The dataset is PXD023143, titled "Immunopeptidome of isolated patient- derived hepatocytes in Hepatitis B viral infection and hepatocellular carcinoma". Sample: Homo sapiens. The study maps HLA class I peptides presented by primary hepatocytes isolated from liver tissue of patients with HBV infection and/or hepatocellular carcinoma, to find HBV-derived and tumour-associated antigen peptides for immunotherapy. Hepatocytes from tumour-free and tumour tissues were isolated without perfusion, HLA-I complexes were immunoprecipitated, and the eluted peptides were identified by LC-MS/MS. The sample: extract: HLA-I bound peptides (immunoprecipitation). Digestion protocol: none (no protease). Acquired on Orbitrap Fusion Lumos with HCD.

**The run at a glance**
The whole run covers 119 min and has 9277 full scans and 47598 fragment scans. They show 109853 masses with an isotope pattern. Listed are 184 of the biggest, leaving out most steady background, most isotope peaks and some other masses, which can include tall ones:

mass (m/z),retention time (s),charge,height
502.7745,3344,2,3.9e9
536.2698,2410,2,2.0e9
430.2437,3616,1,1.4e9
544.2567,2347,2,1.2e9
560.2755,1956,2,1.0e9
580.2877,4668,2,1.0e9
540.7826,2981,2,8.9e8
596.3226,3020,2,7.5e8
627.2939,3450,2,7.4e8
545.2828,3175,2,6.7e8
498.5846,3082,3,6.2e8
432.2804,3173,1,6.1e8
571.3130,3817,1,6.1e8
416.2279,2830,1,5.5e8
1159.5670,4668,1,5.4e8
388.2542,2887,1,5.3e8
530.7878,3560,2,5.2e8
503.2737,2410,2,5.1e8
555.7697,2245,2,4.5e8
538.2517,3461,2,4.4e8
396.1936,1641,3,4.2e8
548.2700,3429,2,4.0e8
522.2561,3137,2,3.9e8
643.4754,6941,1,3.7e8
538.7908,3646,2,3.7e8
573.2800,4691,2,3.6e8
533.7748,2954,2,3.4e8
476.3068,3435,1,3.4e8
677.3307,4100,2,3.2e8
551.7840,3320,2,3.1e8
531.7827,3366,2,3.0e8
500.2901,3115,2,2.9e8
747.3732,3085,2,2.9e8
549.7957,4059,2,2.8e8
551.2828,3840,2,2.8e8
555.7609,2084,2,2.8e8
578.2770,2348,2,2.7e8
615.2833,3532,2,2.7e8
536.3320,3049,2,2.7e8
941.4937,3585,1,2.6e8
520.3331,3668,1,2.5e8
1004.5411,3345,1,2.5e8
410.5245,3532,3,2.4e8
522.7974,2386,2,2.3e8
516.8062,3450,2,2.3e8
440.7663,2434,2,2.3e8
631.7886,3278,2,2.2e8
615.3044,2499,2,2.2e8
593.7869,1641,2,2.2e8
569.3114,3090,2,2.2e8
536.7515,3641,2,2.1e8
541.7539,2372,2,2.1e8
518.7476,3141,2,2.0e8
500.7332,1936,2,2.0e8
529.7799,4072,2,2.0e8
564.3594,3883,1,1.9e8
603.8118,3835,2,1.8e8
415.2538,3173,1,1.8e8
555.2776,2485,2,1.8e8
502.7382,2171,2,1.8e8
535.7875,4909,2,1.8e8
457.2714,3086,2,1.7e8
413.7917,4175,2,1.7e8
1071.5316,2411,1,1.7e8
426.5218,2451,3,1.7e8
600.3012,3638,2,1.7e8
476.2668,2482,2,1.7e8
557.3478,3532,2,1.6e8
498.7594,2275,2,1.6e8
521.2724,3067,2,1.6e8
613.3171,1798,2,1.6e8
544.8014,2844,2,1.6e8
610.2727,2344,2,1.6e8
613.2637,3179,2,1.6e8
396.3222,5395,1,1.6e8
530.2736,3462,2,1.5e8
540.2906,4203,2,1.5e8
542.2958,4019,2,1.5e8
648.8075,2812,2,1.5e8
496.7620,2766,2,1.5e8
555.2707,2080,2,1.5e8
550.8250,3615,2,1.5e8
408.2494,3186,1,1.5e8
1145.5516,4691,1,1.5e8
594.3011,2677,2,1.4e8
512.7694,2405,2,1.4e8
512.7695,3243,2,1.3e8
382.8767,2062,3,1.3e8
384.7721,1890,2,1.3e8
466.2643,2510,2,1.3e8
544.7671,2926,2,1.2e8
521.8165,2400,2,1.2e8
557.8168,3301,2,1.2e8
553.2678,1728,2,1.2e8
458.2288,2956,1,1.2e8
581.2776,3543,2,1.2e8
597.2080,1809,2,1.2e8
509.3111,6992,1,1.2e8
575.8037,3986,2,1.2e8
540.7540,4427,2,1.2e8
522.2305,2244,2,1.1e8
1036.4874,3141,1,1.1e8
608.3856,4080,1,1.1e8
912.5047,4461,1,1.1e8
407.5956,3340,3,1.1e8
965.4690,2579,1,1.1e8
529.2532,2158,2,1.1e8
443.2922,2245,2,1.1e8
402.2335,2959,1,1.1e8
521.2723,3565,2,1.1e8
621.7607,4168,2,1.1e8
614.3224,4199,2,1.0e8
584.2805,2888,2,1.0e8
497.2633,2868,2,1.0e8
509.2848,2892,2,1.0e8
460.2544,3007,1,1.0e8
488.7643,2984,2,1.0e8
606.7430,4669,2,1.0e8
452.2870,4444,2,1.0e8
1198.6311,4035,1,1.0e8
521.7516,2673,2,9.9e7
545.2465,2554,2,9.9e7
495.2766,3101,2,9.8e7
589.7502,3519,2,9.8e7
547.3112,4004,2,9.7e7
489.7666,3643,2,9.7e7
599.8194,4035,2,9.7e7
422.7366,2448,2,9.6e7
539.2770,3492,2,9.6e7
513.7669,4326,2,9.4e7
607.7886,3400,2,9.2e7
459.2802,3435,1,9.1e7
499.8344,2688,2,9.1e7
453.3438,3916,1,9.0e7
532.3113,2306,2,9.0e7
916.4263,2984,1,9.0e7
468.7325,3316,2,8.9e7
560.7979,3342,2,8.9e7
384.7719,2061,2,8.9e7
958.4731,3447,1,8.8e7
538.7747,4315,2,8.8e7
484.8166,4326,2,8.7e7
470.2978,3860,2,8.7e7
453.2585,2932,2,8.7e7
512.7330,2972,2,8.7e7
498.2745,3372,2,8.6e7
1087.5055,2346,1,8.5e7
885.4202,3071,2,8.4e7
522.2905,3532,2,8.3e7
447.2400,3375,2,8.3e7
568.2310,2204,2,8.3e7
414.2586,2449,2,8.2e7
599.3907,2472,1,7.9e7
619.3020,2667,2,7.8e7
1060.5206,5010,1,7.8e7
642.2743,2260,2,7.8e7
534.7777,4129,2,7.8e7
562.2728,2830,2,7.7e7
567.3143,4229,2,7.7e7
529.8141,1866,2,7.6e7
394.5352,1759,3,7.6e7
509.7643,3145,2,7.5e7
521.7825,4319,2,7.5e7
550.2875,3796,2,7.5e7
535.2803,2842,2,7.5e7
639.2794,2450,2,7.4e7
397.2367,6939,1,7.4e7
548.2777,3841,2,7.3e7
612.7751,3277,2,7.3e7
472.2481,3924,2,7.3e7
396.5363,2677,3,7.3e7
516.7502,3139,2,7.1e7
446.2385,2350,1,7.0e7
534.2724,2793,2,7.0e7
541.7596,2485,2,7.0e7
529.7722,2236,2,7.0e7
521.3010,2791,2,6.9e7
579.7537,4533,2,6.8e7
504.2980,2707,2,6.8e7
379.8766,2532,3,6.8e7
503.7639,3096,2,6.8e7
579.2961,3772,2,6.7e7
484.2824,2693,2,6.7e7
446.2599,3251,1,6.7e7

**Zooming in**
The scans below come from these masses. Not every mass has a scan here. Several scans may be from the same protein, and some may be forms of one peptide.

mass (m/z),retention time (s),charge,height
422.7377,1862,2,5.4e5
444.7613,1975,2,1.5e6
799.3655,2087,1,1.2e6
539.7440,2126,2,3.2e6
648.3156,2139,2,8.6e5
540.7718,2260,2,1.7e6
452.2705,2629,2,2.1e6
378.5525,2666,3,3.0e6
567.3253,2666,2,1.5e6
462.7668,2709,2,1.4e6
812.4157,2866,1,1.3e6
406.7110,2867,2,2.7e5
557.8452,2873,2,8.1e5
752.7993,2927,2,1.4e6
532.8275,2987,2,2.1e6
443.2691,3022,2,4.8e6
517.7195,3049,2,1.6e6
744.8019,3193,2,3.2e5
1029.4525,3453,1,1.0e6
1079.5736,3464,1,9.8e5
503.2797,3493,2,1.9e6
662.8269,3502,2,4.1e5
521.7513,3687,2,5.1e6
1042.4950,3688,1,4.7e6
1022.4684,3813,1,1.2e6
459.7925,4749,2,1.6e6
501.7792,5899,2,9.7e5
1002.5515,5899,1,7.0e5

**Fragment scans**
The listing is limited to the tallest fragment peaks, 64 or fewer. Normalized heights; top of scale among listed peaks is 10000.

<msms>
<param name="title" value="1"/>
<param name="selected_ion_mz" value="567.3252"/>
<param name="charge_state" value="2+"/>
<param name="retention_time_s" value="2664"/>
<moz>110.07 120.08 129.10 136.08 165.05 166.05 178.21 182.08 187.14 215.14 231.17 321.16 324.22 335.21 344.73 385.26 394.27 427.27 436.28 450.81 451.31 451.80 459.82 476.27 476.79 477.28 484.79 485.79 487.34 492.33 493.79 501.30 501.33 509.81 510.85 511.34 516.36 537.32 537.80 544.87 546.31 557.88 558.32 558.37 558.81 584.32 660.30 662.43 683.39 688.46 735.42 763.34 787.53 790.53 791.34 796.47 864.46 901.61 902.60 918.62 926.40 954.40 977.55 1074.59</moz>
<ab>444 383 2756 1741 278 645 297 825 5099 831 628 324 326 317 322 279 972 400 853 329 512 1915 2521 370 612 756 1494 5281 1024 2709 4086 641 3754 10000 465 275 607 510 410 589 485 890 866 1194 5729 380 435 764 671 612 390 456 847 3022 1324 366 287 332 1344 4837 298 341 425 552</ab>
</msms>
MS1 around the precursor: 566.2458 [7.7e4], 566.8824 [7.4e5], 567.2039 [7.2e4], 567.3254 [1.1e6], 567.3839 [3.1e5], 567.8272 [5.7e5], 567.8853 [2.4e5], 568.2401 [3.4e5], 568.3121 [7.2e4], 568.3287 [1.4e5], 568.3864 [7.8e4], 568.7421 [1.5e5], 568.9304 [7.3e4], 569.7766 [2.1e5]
Assignments: y1 182.08 | y6 735.42 | y7 864.46 | y8 977.55 | b5 584.32 | b6 683.39 | b7 796.47 | b8^2 476.79 | y2-NH3 321.16 | p-H2O^2 558.32 | p-NH3^2 558.81 | Imm-Y 136.08
Candidates:
1. RLEGQVLRY [very high, 99%]

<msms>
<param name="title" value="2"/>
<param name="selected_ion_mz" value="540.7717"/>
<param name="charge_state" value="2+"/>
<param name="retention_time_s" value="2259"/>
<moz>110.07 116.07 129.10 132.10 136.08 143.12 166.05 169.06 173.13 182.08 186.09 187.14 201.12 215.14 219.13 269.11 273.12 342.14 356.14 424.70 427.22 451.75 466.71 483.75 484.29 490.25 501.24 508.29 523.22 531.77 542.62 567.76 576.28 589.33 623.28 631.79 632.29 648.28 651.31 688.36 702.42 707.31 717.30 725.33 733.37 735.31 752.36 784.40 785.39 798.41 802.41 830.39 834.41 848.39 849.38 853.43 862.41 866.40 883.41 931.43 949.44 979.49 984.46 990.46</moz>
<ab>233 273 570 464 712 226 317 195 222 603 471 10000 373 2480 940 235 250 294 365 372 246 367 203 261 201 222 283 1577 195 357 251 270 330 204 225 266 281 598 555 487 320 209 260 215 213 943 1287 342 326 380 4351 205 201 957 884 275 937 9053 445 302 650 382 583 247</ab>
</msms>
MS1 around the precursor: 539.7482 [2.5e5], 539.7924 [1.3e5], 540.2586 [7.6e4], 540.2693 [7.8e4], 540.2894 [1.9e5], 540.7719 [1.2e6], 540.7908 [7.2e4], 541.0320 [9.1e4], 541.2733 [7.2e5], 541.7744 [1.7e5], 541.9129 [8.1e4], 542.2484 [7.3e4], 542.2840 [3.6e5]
Assignments: y1 132.10 | y2 219.13 | y5 651.31 | y6 752.36 | y7 866.40 | y8 979.49 | y8^2 490.25 | b2 215.14 | b6 733.37 | b7 862.41 | b8 949.44 | y2-H2O 201.12 | y6-CH4SO 688.36 | y7-CH4SO 802.41 | y7-H2O 848.39 | y7-NH3 849.38 | y7-H2O^2 424.70 | b7-CH4SO 798.41 | b8-H2O 931.43 | b8-NH3^2 466.71 | a2 187.14 | a7 834.41 | p-H2O^2 531.77
Candidates:
1. TLNTRM(ox)ESL [very high, 99%]

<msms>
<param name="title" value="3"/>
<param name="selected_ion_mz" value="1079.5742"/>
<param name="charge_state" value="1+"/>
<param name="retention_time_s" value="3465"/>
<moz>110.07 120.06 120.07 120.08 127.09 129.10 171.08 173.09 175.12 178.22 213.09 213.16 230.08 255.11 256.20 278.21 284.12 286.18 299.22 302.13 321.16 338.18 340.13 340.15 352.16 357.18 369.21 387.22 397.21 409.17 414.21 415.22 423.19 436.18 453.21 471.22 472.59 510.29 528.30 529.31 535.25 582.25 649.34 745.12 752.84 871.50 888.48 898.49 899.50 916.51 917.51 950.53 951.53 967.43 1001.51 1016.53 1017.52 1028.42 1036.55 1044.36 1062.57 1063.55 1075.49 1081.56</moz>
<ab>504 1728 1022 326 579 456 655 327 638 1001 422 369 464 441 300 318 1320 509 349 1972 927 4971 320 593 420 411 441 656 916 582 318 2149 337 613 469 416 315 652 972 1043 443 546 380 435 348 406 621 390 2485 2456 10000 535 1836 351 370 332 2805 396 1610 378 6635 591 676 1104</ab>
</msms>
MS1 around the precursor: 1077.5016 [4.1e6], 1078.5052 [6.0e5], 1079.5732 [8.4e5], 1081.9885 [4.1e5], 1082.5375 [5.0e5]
Assignments: y2 338.18 | y3 453.21 | y8 950.53 | b3 302.13 | b4 415.22 | b5 528.30 | b8 898.49 | y4-NH3 535.25 | b4-H2O 397.21 | b5-H2O 510.29 | a4 387.22 | int. TAL 286.18
Candidates:
1. ETALLVDRY [very high, 99%]

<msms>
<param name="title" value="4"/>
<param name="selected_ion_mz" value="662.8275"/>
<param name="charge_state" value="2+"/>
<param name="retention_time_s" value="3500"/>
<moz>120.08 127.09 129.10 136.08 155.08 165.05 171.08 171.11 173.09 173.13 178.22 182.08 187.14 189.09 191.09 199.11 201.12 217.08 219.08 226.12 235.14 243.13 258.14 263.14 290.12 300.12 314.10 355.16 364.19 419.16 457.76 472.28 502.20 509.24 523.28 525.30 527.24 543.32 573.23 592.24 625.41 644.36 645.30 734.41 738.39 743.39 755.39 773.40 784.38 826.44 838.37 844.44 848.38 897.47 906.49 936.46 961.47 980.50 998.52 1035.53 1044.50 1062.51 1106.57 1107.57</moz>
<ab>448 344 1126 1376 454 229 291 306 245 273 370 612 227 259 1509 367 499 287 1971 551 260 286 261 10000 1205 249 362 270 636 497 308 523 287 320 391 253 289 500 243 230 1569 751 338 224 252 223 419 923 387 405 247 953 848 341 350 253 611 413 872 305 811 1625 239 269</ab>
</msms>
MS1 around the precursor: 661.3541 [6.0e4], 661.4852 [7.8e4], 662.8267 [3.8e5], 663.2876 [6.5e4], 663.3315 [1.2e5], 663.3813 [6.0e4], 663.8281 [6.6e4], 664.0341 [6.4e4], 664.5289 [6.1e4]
Assignments: y2 263.14 | y3 364.19 | y6 734.41 | y8 906.49 | y9 1035.53 | y10 1106.57 | b2 219.08 | b3 290.12 | b4 419.16 | b8 848.38 | b9 961.47 | b10 1062.51 | b2-CH4SO 155.08 | b3-CH4SO 226.12 | b4-CH4SO 355.16 | b5-H2O 502.20 | b6-CH4SO 527.24 | b6-H2O 573.23 | b8-CH4SO 784.38 | b9-CH4SO 897.47 | b10-CH4SO 998.52 | b10-H2O 1044.50 | a2 191.09 | int. TP-CO 171.11 | int. TA 173.09 | int. TP 199.11 | int. EL 243.13 | int. KE 258.14 | int. KELT 472.28 | Imm-F 120.08 | y10 iso1 1107.57
Candidates:
1. M(ox)AAETAKELTPF [very high, 99%]

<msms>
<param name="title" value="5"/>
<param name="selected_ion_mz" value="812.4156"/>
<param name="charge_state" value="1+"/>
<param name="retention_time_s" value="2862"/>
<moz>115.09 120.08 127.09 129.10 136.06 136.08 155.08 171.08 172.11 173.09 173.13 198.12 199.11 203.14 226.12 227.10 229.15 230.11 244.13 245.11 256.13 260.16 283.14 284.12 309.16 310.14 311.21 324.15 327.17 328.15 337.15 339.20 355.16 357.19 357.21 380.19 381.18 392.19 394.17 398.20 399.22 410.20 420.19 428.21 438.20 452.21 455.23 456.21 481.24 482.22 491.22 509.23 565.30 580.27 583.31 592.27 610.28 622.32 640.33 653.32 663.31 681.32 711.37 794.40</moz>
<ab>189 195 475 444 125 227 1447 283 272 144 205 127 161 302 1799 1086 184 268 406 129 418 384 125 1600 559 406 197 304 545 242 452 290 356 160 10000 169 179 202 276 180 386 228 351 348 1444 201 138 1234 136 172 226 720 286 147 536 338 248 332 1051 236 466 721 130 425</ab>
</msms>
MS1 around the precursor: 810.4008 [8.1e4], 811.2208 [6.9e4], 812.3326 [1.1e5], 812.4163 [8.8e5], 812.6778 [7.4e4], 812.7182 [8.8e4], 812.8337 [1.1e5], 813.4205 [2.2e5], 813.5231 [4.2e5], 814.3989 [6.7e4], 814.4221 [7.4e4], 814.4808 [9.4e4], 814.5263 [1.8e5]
Assignments: y2 203.14 | y3 260.16 | y4 357.21 | y6 583.31 | y7 640.33 | y8 711.37 | b2 173.09 | b3 230.11 | b4 327.17 | b5 456.21 | b7 610.28 | b8 681.32 | y4-H2O 339.20 | y6-H2O 565.30 | y7-H2O 622.32 | b4-H2O 309.16 | b5-H2O 438.20 | b7-H2O 592.27 | b8-H2O 663.31 | a5 428.21 | a8 653.32 | p-H2O 794.40 | int. GP-CO 127.09 | int. GP 155.08 | int. PE-CO 199.11 | int. AGP 226.12 | int. PE 227.10 | int. GPE 284.12 | int. PEP 324.15 | int. AGPE 355.16 | int. GPEP 381.18 | int. PEPGA 452.21
Candidates:
1. TAGPEPGAL [very high, 99%]

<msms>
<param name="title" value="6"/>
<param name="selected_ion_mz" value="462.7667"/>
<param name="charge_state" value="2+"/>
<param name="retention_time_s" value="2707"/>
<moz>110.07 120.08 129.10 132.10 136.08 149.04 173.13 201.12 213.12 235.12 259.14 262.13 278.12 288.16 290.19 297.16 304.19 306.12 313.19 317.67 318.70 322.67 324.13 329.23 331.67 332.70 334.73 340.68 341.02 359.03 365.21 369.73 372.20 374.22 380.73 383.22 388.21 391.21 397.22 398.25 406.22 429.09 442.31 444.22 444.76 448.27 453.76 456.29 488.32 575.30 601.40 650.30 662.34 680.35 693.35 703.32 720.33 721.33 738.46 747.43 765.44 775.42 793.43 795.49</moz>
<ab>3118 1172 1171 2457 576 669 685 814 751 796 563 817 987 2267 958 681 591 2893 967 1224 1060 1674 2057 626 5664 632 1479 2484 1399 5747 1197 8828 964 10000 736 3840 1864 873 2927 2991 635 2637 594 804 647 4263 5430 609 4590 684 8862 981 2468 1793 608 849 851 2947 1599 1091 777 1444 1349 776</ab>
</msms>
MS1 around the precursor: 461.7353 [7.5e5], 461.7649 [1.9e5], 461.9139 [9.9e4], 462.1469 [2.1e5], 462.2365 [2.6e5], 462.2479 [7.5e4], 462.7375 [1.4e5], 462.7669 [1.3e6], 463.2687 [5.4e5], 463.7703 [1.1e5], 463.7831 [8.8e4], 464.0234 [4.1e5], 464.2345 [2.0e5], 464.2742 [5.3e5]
Assignments: y1 132.10 | y4 488.32 | y5 601.40 | y6 738.46 | y6^2 369.73 | y7 795.49 | y7^2 398.25 | b3 324.13 | b5^2 297.16 | b6 680.35 | b6^2 340.68 | b7 793.43 | b7^2 397.22 | b3-H2O 306.12 | b5-H2O 575.30 | b5-H2O^2 288.16 | b6-H2O 662.34 | b6-H2O^2 331.67 | b7-H2O 775.42 | b7-H2O^2 388.21 | a7 765.44 | p-H2O^2 453.76 | int. SI-CO 173.13 | int. SI 201.12 | Imm-H 110.07
Candidates:
1. EGHLRSIL [very high, 99%]

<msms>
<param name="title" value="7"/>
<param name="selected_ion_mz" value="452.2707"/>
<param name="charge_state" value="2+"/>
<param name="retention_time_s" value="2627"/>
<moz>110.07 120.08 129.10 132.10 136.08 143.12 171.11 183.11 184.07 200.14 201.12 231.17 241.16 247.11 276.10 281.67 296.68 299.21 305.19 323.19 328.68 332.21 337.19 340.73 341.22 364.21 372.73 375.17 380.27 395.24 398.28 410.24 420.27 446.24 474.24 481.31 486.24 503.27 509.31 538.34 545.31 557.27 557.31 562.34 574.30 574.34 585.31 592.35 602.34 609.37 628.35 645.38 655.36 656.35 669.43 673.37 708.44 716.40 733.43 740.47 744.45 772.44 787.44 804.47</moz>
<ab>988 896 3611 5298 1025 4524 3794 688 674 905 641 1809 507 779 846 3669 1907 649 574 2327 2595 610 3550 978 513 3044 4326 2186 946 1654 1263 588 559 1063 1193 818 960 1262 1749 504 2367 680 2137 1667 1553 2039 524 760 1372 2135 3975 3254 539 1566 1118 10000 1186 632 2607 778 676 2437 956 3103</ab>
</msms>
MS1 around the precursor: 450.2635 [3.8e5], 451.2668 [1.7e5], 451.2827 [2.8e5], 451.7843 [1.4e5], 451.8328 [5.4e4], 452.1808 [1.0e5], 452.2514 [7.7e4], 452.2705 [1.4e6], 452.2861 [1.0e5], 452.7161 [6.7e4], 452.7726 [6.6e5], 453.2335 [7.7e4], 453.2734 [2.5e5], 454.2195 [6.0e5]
Assignments: y1 132.10 | y2 231.17 | y6 733.43 | y7 804.47 | b2 171.11 | b3 299.21 | b4 398.28 | b5 545.31 | b6 673.37 | b6^2 337.19 | b7 772.44 | y3-H2O 341.22 | y6-CH4SO 669.43 | y6-NH3 716.40 | y7-CH4SO 740.47 | y7-NH3 787.44 | b4-H2O 380.27 | b5-CH4SO 481.31 | b6-CH4SO 609.37 | b6-H2O 655.36 | b6-NH3 656.35 | b6-NH3^2 328.68 | b7-CH4SO 708.44 | a2 143.12 | a6 645.38 | a7 744.45 | p-CH4SO^2 420.27 | int. AK 200.14 | int. VM(ox) 247.11 | int. M(ox)Q 276.10 | int. VM(ox)Q 375.17 | int. AKVM(ox) 446.24 | int. VM(ox)QV 474.24 | int. KVM(ox)Q 503.27
Candidates:
1. VAKVM(ox)QVL [very high, 99%]

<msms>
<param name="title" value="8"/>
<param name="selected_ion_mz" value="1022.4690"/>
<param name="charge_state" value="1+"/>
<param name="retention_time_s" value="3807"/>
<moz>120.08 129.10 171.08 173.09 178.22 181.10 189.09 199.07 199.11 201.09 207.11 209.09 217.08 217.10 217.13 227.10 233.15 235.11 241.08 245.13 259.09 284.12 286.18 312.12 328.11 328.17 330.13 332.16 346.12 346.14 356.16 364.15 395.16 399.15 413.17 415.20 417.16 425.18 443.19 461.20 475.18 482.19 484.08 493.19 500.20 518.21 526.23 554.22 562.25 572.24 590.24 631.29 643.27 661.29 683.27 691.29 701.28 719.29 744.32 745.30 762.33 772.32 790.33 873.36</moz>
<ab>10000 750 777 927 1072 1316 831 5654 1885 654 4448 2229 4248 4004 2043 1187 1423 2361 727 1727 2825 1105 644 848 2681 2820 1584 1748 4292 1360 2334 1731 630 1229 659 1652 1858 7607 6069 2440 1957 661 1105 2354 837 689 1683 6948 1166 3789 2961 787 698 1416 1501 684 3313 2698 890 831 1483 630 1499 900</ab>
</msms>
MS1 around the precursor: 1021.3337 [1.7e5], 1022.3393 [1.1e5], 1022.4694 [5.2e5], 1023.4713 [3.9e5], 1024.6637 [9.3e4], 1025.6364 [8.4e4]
Assignments: y2 233.15 | b2 227.10 | b4 461.20 | b5 590.24 | b6 719.29 | b7 790.33 | y3-H2O 286.18 | y6-H2O 631.29 | b4-H2O 443.19 | b5-H2O 572.24 | b6-H2O 701.28 | b7-H2O 772.32 | b8-H2O 873.36 | a2 199.11 | a5 562.25 | a6 691.29 | a7 762.33 | int. EEA-H2O 312.12 | int. EEA 330.13 | int. PFS 332.16 | int. FSE-H2O 346.14 | int. FSE 364.15 | int. SEEA 417.16 | int. FSEE 493.19 | int. PFSEEA 661.29 | Imm-F 120.08
Candidates:
1. EPFSEEATL [very high, 99%]

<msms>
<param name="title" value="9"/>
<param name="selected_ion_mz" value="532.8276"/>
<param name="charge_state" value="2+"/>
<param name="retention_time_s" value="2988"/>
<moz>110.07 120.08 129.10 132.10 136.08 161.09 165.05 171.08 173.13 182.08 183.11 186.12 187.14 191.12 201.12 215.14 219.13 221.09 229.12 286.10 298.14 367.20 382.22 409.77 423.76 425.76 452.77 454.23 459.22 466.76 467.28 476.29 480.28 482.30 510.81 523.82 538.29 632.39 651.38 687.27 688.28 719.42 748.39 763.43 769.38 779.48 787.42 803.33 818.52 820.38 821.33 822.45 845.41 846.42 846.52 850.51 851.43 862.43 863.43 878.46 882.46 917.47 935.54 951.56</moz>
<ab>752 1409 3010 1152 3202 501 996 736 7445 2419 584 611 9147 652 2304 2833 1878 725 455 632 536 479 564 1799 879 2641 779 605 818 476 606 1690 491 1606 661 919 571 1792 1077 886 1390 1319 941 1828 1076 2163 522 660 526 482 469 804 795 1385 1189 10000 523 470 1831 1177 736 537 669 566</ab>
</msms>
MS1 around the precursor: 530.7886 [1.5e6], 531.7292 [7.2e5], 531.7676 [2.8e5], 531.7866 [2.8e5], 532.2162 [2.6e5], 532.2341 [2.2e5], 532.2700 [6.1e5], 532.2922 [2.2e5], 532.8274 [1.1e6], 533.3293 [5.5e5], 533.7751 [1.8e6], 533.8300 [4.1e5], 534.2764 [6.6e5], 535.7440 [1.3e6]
Assignments: y1 132.10 | y2 219.13 | y5 651.38 | y6 779.48 | y7 850.51 | y7^2 425.76 | y8^2 482.30 | b2 215.14 | b7 846.52 | b7^2 423.76 | b8^2 467.28 | y2-H2O 201.12 | a2 187.14 | a7 818.52 | p-H2O^2 523.82 | Imm-Y 136.08
Candidates:
1. TLAKRYISL [very high, 99%]
Another precursor seems to contribute: STDPSVLGKY [z=2] - y1 182.08 | y3 367.20 | y4 480.28 | y7 763.43 | y8 878.46

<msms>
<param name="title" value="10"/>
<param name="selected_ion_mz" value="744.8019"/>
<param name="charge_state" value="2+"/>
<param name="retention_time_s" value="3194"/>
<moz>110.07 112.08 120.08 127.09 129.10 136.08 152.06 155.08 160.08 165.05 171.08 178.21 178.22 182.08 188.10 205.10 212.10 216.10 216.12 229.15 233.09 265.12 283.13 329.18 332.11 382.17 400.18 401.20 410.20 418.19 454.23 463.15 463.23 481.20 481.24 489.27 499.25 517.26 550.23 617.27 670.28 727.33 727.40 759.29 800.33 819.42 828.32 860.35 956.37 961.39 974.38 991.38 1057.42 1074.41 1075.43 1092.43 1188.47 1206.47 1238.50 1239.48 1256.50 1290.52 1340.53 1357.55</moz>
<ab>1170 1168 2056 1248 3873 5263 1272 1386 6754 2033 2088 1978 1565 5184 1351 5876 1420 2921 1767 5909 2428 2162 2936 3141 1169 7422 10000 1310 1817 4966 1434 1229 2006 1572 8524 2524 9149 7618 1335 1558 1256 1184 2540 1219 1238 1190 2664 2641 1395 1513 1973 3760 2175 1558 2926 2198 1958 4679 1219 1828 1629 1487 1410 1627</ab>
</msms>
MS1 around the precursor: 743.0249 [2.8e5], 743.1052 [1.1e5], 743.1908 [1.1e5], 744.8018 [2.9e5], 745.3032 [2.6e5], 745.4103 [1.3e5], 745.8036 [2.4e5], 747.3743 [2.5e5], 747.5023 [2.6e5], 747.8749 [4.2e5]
Assignments: y1 182.08 | y2 283.13 | y10 1256.50 | y11 1357.55 | b2 233.09 | b4 463.15 | b7 828.32 | b8 991.38 | b9 1092.43 | b10 1206.47 | y2-H2O 265.12 | y10-H2O 1238.50 | y10-NH3 1239.48 | y11-NH3 1340.53 | y11-H2O^2 670.28 | b9-H2O 1074.41 | b10-H2O 1188.47 | a2 205.10 | int. TDD 332.11 | int. DLDH 481.20 | Imm-H 110.07 | Imm-Y 136.08
Candidates:
1. MTDDLDHYTNTY [very high, 99%]

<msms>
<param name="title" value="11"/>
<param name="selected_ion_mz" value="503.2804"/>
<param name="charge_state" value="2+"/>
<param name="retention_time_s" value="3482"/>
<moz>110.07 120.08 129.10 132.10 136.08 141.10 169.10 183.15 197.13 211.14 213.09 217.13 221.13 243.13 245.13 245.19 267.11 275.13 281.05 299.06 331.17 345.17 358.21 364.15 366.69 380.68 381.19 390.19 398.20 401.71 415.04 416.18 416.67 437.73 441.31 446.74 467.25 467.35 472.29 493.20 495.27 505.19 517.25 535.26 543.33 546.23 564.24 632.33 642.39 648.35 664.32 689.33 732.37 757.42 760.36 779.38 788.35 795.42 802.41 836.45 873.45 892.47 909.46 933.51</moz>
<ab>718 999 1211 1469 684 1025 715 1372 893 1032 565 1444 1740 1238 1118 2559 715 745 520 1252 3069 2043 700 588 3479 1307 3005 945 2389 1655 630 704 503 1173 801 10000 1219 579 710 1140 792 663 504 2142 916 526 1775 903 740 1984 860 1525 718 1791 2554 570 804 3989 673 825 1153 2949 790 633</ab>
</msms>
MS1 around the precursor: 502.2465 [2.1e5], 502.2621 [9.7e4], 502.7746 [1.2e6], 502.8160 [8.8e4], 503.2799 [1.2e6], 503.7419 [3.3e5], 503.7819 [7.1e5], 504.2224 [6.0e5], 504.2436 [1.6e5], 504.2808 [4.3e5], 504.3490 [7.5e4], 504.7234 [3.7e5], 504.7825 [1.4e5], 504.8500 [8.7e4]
Assignments: y1 132.10 | y3 398.20 | y4 535.26 | y5 648.35 | y6 795.42 | y7 892.47 | y7^2 446.74 | b2 211.14 | b3 358.21 | b7^2 437.73 | y2-H2O 243.13 | y4-H2O 517.25 | a2 183.15 | int. PFIH 495.27 | int. PFIHH 632.33 | Imm-H 110.07 | Imm-F 120.08
Candidates:
1. LPFIHHEL [very high, 99%]
Another precursor seems to contribute: APEEHPVLL [z=2] - b2 169.10 | y2 245.19 | y4 441.31 | b5 564.24 | b7 760.36 | y7 836.45 | b8 873.45 | y8 933.51

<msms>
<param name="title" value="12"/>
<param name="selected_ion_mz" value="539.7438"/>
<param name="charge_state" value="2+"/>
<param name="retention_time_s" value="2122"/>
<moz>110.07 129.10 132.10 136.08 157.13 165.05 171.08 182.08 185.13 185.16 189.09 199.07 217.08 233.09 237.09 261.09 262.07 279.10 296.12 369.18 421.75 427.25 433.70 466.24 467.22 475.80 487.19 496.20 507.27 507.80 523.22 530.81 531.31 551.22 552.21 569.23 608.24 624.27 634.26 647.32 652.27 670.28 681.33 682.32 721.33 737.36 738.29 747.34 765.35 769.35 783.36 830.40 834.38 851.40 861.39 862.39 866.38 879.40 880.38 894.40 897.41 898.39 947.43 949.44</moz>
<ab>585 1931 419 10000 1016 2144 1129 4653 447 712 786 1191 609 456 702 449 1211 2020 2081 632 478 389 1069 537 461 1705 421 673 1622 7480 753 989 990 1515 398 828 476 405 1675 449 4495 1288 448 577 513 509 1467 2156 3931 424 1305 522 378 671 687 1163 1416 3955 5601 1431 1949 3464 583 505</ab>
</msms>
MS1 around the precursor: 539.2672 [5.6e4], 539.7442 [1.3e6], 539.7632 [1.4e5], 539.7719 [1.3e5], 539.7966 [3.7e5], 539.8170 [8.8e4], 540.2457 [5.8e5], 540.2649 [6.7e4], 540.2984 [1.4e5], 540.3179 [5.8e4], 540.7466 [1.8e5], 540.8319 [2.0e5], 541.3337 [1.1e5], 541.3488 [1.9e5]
Assignments: y1 182.08 | y2 296.12 | y5 647.32 | y8 949.44 | b2 217.08 | b5 569.23 | b6 670.28 | b7 783.36 | b8 897.41 | y2-NH3 279.10 | b2-H2O 199.07 | b5-H2O 551.22 | b6-H2O 652.27 | b7-H2O 765.35 | b8-H2O 879.40 | b8-NH3 880.38 | a2 189.09 | int. HTLN 466.24 | Imm-H 110.07 | Imm-Y 136.08
Candidates:
1. ESSQHTLNY [very high, 99%]

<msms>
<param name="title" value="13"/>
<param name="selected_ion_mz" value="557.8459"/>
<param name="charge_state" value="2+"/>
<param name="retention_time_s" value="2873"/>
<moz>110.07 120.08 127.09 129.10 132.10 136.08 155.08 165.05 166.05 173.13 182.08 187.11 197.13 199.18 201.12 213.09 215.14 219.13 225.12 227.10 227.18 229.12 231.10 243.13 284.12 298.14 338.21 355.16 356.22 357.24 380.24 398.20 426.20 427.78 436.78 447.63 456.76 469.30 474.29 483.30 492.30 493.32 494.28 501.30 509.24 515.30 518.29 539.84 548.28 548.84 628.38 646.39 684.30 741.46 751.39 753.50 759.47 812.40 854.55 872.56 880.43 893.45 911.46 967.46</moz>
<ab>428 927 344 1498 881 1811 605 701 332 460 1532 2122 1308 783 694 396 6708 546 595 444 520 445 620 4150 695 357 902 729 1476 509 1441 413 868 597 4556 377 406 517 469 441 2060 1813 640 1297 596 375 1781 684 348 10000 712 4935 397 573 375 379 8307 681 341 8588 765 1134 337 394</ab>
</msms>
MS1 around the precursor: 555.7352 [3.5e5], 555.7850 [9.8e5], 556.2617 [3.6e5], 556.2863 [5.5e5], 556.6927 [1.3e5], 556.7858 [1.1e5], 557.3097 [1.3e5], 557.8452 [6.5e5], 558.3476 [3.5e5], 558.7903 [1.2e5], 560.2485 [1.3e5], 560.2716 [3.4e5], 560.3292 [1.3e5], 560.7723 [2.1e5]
Assignments: y1 132.10 | y4 518.29 | y5 646.39 | y6 759.47 | y6^2 380.24 | y7 872.56 | y7^2 436.78 | y8^2 493.32 | b2 243.13 | b3 356.22 | b6 753.50 | b8^2 492.30 | y5-H2O 628.38 | y6-H2O 741.46 | y7-H2O 854.55 | y7-H2O^2 427.78 | b2-H2O 225.12 | b3-H2O 338.21 | b8-H2O^2 483.30 | a2 215.14 | p-H2O^2 548.84 | int. II-CO 199.18 | int. ET-H2O 213.09 | int. II 227.18 | int. ET 231.10 | int. KRET 515.30
Candidates:
1. EIILKRETL [very high, 99%]

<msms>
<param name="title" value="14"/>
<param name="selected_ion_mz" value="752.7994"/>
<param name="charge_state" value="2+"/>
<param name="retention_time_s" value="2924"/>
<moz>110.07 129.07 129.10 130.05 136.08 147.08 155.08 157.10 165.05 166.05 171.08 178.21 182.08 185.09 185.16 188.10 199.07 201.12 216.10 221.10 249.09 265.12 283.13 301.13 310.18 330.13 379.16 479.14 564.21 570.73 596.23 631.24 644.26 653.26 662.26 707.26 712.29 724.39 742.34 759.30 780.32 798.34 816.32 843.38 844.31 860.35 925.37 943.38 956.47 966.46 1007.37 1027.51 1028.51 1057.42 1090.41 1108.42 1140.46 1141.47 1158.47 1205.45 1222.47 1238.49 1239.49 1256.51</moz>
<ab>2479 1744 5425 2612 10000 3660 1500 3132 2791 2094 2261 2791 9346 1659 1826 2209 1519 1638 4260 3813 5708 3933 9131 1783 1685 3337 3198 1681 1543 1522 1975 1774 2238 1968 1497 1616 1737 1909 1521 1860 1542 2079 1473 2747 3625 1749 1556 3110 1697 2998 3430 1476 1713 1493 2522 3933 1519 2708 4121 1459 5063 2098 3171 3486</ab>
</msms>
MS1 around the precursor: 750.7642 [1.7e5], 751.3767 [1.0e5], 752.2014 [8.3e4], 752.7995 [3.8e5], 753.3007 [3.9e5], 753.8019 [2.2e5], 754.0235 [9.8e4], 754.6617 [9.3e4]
Compared with scan 10, the neutral mass is about 15.99 Da heavier. The peaks in common include scan 10's y1, y2 and y10. Moved by the same mass: scan 10's b2 to 249.09, b4 to 479.14, b7 to 844.31, b8 to 1007.37, b9 to 1108.42.
Assignments: y1 182.08 | y2 283.13 | y6 798.34 | y9 1141.47 | y10 1256.51 | b2 249.09 | b4 479.14 | b6 707.26 | b7 844.31 | b8 1007.37 | b9 1108.42 | b10 1222.47 | b11^2 662.26 | y2-H2O 265.12 | y3-H2O 379.16 | y5-NH3 644.26 | y10-H2O 1238.49 | y10-NH3 1239.49 | b2-CH4SO 185.09 | b7-CH4SO 780.32 | b8-CH4SO 943.38 | b9-H2O 1090.41 | b10-CH4SO 1158.47 | b10-NH3 1205.45 | b11-H2O^2 653.26 | a2 221.10 | a7 816.32 | int. TN-CO 188.10 | int. TN 216.10 | int. HY 301.13 | Imm-H 110.07 | Imm-Y 136.08
Candidates:
1. M(ox)TDDLDHYTNTY [very high, 99%]

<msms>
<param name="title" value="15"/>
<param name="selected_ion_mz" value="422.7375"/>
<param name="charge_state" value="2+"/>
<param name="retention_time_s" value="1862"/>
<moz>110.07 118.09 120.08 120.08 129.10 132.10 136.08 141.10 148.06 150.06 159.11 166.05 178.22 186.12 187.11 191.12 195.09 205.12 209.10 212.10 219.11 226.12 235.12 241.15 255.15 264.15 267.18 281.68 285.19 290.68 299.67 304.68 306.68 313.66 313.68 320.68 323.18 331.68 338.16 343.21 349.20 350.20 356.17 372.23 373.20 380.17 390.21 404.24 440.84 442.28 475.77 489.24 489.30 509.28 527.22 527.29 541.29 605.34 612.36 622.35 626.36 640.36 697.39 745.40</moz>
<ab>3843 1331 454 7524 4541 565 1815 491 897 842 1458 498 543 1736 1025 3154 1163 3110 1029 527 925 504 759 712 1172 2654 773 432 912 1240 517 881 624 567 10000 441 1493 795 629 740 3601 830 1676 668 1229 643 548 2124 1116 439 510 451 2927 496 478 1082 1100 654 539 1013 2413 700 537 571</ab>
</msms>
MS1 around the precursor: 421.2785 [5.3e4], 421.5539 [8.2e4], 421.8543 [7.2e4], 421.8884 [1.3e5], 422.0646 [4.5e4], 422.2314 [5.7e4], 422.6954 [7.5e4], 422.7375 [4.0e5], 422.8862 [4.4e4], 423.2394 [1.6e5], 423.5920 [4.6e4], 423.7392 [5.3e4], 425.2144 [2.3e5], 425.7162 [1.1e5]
Assignments: y1 118.09 | y2 205.12 | y5 489.30 | y6 626.36 | y6^2 313.68 | y7 697.39 | y7^2 349.20 | b2 219.11 | b3 356.17 | b5 541.29 | b6 640.36 | b6^2 320.68 | y2-H2O 187.11 | y6-H2O^2 304.68 | b3-H2O 338.16 | b6-H2O 622.35 | a2 191.12 | a6 612.36 | int. GK 186.12 | int. HG 195.09 | int. AH 209.10 | int. GKV 285.19 | int. HGK 323.18 | int. GKVS 372.23 | Imm-H 110.07 | Imm-F 120.08
Candidates:
1. FAHGKVSV [very high, 99%]

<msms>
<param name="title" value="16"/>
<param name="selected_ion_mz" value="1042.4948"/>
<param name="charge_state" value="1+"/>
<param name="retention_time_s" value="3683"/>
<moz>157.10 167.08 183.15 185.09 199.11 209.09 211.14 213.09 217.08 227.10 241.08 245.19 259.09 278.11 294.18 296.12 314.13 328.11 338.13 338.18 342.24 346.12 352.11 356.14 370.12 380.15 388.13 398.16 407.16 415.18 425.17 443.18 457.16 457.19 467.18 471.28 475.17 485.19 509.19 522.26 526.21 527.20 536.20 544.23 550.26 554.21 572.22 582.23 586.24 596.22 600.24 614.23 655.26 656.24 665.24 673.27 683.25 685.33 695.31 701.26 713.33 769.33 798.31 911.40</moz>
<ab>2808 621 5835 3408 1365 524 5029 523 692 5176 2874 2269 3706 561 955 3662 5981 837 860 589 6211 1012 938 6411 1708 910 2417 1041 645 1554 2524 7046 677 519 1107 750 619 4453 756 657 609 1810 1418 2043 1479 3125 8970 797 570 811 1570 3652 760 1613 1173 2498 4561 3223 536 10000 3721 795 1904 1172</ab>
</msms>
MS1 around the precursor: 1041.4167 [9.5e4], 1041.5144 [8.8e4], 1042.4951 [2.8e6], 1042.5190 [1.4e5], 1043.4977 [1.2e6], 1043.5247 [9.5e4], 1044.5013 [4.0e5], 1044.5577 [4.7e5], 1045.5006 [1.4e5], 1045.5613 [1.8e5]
Assignments: y2 245.19 | y3 342.24 | y4 471.28 | b2 185.09 | b3 314.13 | b4 443.18 | b5 572.22 | b6 701.26 | b7 798.31 | b8 911.40 | b4-H2O 425.17 | b5-H2O 554.21 | b6-H2O 683.25 | a2 157.10 | a4 415.18 | a5 544.23 | a6 673.27 | int. PI-CO 183.15 | int. PE-CO 199.11 | int. PE-H2O 209.09 | int. PI 211.14 | int. PE 227.10 | int. EE-H2O 241.08 | int. EE 259.09 | int. PEE-H2O 338.13 | int. PEE 356.14 | int. EEE-H2O 370.12 | int. EEE 388.13 | int. PEEE 485.19 | int. PEEEE 614.23
Candidates:
1. SPEEEEPIL [very high, 99%]

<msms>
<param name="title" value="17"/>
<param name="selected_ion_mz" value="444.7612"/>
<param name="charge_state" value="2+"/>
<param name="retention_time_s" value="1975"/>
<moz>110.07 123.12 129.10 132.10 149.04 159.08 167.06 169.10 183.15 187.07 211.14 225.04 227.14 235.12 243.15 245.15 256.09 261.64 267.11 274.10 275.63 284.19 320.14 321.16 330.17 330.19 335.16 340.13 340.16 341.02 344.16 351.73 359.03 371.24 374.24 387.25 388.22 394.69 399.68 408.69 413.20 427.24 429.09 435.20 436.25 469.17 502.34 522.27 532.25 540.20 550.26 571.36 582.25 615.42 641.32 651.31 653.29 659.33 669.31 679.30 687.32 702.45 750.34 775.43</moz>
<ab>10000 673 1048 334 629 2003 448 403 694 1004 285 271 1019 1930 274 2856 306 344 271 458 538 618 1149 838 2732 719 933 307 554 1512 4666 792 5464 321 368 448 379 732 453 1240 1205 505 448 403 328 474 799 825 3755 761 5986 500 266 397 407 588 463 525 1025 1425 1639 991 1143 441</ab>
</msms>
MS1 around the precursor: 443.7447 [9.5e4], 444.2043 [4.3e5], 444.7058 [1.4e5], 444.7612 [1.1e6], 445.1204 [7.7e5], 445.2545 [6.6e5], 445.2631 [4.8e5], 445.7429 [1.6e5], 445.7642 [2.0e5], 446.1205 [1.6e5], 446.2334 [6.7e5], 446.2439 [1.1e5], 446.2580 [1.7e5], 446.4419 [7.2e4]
Assignments: y1 132.10 | y3 374.24 | y4 502.34 | y5 615.42 | y6 702.45 | y6^2 351.73 | y7^2 387.25 | b2 187.07 | b3 274.10 | b3-H2O 256.09 | a2 159.08 | p-NH3^2 436.25
Candidates:
1. DASLKNKL [high, 90%]

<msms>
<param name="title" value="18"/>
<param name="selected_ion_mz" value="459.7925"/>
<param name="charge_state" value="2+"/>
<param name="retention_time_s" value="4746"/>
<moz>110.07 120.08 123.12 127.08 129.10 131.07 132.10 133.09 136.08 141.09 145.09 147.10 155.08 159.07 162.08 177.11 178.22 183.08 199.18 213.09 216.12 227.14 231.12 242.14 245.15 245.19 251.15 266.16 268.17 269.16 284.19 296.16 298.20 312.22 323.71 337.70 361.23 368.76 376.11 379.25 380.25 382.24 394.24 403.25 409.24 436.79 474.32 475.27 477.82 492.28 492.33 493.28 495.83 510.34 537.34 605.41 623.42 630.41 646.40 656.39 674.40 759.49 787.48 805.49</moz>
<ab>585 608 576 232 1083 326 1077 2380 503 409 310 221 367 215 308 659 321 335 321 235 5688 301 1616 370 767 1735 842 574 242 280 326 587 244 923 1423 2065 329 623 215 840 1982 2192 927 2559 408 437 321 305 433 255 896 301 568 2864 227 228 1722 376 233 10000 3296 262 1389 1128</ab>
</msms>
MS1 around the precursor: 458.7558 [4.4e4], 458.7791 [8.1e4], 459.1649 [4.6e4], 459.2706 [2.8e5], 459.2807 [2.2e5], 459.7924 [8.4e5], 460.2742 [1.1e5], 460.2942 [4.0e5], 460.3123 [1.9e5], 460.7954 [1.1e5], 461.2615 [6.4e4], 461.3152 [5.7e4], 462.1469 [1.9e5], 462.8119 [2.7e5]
Assignments: y1 132.10 | y2 245.19 | y3 382.24 | y4 510.34 | y5 623.42 | y5^2 312.22 | y6^2 368.76 | b2 183.08 | b3 296.16 | b4 409.24 | b5 537.34 | b6 674.40 | b6^2 337.70 | b7 787.48 | b7^2 394.24 | y4-H2O 492.33 | b6-H2O 656.39 | a2 155.08 | a3 268.17 | a6 646.40 | a7 759.49 | int. HL 251.15 | int. KH 266.16 | int. LKH 379.25 | Imm-H 110.07
Candidates:
1. (pyro)-QALLKHLL [moderate, 65%]
2. (pyro)-QAIIKHLL [very low, 30%]

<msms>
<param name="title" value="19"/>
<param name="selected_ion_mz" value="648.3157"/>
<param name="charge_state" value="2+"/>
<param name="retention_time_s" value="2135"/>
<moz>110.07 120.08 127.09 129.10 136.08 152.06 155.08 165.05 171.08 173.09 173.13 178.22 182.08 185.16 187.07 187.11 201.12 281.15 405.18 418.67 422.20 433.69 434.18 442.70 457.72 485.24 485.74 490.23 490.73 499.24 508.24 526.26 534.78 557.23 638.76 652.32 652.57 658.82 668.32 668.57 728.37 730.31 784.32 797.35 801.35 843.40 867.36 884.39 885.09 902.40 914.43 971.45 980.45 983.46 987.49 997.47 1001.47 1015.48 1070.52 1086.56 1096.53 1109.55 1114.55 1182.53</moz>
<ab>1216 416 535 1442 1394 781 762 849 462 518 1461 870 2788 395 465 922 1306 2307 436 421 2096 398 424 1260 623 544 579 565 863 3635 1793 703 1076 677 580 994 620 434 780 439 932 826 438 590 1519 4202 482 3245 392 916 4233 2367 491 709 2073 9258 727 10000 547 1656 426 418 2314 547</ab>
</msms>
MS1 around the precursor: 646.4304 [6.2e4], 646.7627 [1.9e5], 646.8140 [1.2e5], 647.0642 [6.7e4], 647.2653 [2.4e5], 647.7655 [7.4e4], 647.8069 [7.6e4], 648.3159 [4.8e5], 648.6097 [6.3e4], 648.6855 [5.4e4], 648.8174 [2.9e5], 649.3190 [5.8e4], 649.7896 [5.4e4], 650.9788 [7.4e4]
Assignments: y1 182.08 | y2 281.15 | y10 1182.53 | b2 201.12 | b6 728.37 | b7 843.40 | b7^2 422.20 | b8 914.43 | b8^2 457.72 | b9 1015.48 | b9^2 508.24 | b10 1114.55 | b9-H2O 997.47 | b9-H2O^2 499.24 | b10-H2O 1096.53 | a2 173.13 | a9 987.49 | a10 1086.56 | int. AT-H2O 155.08 | int. AT 173.09 | int. DA 187.07 | Imm-Y 136.08
Candidates:
1. ISERNQDATVY [very high, 99%]

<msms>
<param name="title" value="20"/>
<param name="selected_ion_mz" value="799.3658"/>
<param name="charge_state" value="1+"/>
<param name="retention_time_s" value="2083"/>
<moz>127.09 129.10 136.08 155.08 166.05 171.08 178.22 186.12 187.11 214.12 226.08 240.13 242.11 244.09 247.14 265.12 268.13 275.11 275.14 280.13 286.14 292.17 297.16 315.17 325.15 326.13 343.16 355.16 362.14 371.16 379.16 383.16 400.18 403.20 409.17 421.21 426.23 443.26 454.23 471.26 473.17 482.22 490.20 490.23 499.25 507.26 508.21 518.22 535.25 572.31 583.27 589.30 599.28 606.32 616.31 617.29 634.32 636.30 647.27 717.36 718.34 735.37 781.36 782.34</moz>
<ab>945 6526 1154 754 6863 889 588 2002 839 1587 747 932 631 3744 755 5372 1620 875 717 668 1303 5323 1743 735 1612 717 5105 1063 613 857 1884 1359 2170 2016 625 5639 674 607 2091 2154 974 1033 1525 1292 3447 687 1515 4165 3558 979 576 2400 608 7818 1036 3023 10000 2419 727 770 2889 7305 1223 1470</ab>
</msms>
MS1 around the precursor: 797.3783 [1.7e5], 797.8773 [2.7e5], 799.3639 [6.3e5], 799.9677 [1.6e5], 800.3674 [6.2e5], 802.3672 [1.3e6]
Assignments: y1 166.05 | y2 265.12 | y3 379.16 | b2 187.11 | b4 421.21 | b5 535.25 | b6 634.32 | y3-CH4SO 315.17 | b4-H2O 403.20 | b5-NH3 518.22 | b6-H2O 616.31 | b6-NH3 617.29 | a5 507.26 | a6 606.32 | p-CH4SO 735.37 | p-H2O 781.36 | p-NH3 782.34
Candidates:
1. SVFSNVM(ox) [moderate, 80%]
2. GTVYGGVM(ox) [very low, 5%]

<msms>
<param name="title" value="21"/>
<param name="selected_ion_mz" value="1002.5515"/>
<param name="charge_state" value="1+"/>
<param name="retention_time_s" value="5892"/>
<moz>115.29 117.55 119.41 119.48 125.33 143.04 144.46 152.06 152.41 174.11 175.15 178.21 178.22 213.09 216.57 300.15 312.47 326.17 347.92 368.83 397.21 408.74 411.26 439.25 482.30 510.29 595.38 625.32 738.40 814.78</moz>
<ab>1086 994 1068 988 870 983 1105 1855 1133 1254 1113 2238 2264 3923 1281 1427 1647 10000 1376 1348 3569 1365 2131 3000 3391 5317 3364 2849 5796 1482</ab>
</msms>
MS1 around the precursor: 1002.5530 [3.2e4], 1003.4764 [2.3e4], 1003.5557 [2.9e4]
Assignments: b3 326.17 | b4 439.25 | b5 510.29 | b7 738.40 | a4 411.26 | a5 482.30 | int. DIA 300.15 | int. PDIA 397.21 | int. PDIALD 625.32
Candidates:
1. LPDIALDVF [high, 95%]

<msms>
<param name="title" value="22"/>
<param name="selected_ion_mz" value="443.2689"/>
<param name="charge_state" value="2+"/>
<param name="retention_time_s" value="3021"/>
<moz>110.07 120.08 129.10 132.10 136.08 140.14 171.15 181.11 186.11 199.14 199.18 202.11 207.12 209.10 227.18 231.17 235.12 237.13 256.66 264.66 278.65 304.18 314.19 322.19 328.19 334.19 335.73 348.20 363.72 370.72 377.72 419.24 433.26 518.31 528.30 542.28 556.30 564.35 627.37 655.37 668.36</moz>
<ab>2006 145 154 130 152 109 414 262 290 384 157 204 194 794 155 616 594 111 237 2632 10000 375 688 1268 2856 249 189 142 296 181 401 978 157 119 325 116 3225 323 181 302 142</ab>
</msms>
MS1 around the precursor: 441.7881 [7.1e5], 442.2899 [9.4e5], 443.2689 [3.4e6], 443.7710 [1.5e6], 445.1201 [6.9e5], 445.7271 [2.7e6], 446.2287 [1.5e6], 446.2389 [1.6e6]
Assignments: y1 132.10 | y2 231.17 | y5 564.35 | b2 209.10 | b3 322.19 | b4 419.24 | b5 556.30 | b5^2 278.65 | b6 655.37 | b6^2 328.19 | b7^2 377.72 | b3-H2O 304.18 | a2 181.11 | a5 528.30 | a6 627.37 | int. VV-CO 171.15 | int. VV 199.14 | int. PH-CO 207.12 | int. PH 235.12 | int. HV 237.13 | int. PHV 334.19 | int. IPH 348.20 | int. PHVV 433.26 | Imm-H 110.07
Candidates:
1. HAIPHVVL [very high, 99%]

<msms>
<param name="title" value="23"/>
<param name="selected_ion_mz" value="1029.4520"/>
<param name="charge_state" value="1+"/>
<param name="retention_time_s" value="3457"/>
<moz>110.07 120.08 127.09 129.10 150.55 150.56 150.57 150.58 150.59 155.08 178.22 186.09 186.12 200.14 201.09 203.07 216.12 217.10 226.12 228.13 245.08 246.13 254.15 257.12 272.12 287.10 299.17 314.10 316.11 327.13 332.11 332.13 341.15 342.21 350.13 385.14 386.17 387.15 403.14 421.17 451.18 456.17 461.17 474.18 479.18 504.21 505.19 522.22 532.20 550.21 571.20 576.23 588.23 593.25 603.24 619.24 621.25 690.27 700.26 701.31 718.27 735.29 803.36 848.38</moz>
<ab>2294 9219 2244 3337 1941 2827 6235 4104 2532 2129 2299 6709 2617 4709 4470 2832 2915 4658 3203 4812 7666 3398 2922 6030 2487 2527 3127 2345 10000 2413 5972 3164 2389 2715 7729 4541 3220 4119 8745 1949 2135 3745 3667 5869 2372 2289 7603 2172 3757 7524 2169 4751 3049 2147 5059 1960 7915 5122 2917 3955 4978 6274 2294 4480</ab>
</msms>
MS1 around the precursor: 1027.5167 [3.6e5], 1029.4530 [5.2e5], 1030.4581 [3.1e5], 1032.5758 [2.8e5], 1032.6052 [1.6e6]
Assignments: b3 350.13 | b4 479.18 | b5 550.21 | b6 621.25 | b7 735.29 | b8 848.38 | b4-H2O 461.17 | b5-H2O 532.20 | b6-H2O 603.24 | b7-NH3 718.27 | a4 451.18 | a5 522.22 | a6 593.25 | int. AAN 257.12 | int. EAA 272.12 | int. ANI 299.17 | int. DEA 316.11 | int. EAAN 386.17 | int. DEAA 387.15 | int. SDEA 403.14 | Imm-F 120.08
Candidates:
1. FSDEAANIY [high, 95%]

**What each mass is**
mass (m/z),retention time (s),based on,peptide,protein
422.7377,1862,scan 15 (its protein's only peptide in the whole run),FAHGKVSV,EMG1 (rests on one peptide)
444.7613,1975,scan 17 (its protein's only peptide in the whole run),DASLKNKL,NCEH1 (rests on one peptide)
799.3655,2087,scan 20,SVFSNVM(ox) (uncertain),-
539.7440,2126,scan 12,ESSQHTLNY,SYNE2
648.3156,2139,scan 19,ISERNQDATVY,SF3B4
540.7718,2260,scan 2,TLNTRM(ox)ESL,SYNE2
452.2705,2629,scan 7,VAKVM(ox)QVL,SND1
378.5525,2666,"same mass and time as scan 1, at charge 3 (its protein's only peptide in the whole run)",RLEGQVLRY,LRRFIP2 (rests on one peptide)
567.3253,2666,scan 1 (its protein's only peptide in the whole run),RLEGQVLRY,LRRFIP2 (rests on one peptide)
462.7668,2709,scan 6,EGHLRSIL,FLOT2
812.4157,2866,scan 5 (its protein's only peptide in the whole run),TAGPEPGAL,TGFBR3 (rests on one peptide)
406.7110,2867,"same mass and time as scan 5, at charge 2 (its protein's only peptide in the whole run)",TAGPEPGAL,TGFBR3 (rests on one peptide)
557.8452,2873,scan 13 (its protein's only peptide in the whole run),EIILKRETL,CLCC1 (rests on one peptide)
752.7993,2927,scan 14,M(ox)TDDLDHYTNTY,GLYAT
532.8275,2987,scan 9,TLAKRYISL,SCAP
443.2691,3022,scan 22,HAIPHVVL,OSGIN1
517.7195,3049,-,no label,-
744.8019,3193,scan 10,MTDDLDHYTNTY,GLYAT
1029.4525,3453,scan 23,FSDEAANIY,CSTF3
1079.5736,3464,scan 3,ETALLVDRY,CSTF3
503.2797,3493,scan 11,LPFIHHEL,OSGIN1
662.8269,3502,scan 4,M(ox)AAETAKELTPF,GLYAT
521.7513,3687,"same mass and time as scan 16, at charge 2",SPEEEEPIL,FRMD8 (or a close relative)
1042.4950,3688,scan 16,SPEEEEPIL,FRMD8 (or a close relative)
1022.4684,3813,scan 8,EPFSEEATL,SND1
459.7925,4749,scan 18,(pyro)-QALLKHLL (I or L uncertain),SYNE2 (or a close relative)
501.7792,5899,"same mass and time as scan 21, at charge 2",LPDIALDVF,FRMD8 (or a close relative)
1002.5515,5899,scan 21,LPDIALDVF,FRMD8 (or a close relative)

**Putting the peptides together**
- Scans 2, 12 and 18: 3 peptides of Nesprin-2 (SYNE2, Q8WXH0). These scans cover residues 1209-1217, 4940-4947 and 4961-4969 of its 6885 residues. 1 of the peptides could also come from a close relative.
- Scans 3 and 23: 2 peptides of Cleavage stimulation factor subunit 3 (CSTF3, Q12996). These scans cover residues 320-328 and 520-528 of its 717 residues.
- Scans 4, 10 and 14: 2 peptides of Glycine N-acyltransferase (GLYAT, Q6IB77). These scans cover residues 65-76 and 135-146 of its 296 residues.
- Scans 7 and 8: 2 peptides of Staphylococcal nuclease domain-containing protein 1 (SND1, Q7KZF4). These scans cover residues 344-351 and 575-583 of its 910 residues.
- Scans 11 and 22: 2 peptides of Oxidative stress-induced growth inhibitor 1 (OSGIN1, Q9UJX0). These scans cover residues 115-122 and 262-269 of its 477 residues.
- Scans 16 and 21: 2 peptides of FERM domain-containing protein 8 (FRMD8, Q9BZ67). These scans cover residues 67-75 and 326-334 of its 464 residues. Each could also come from a close relative.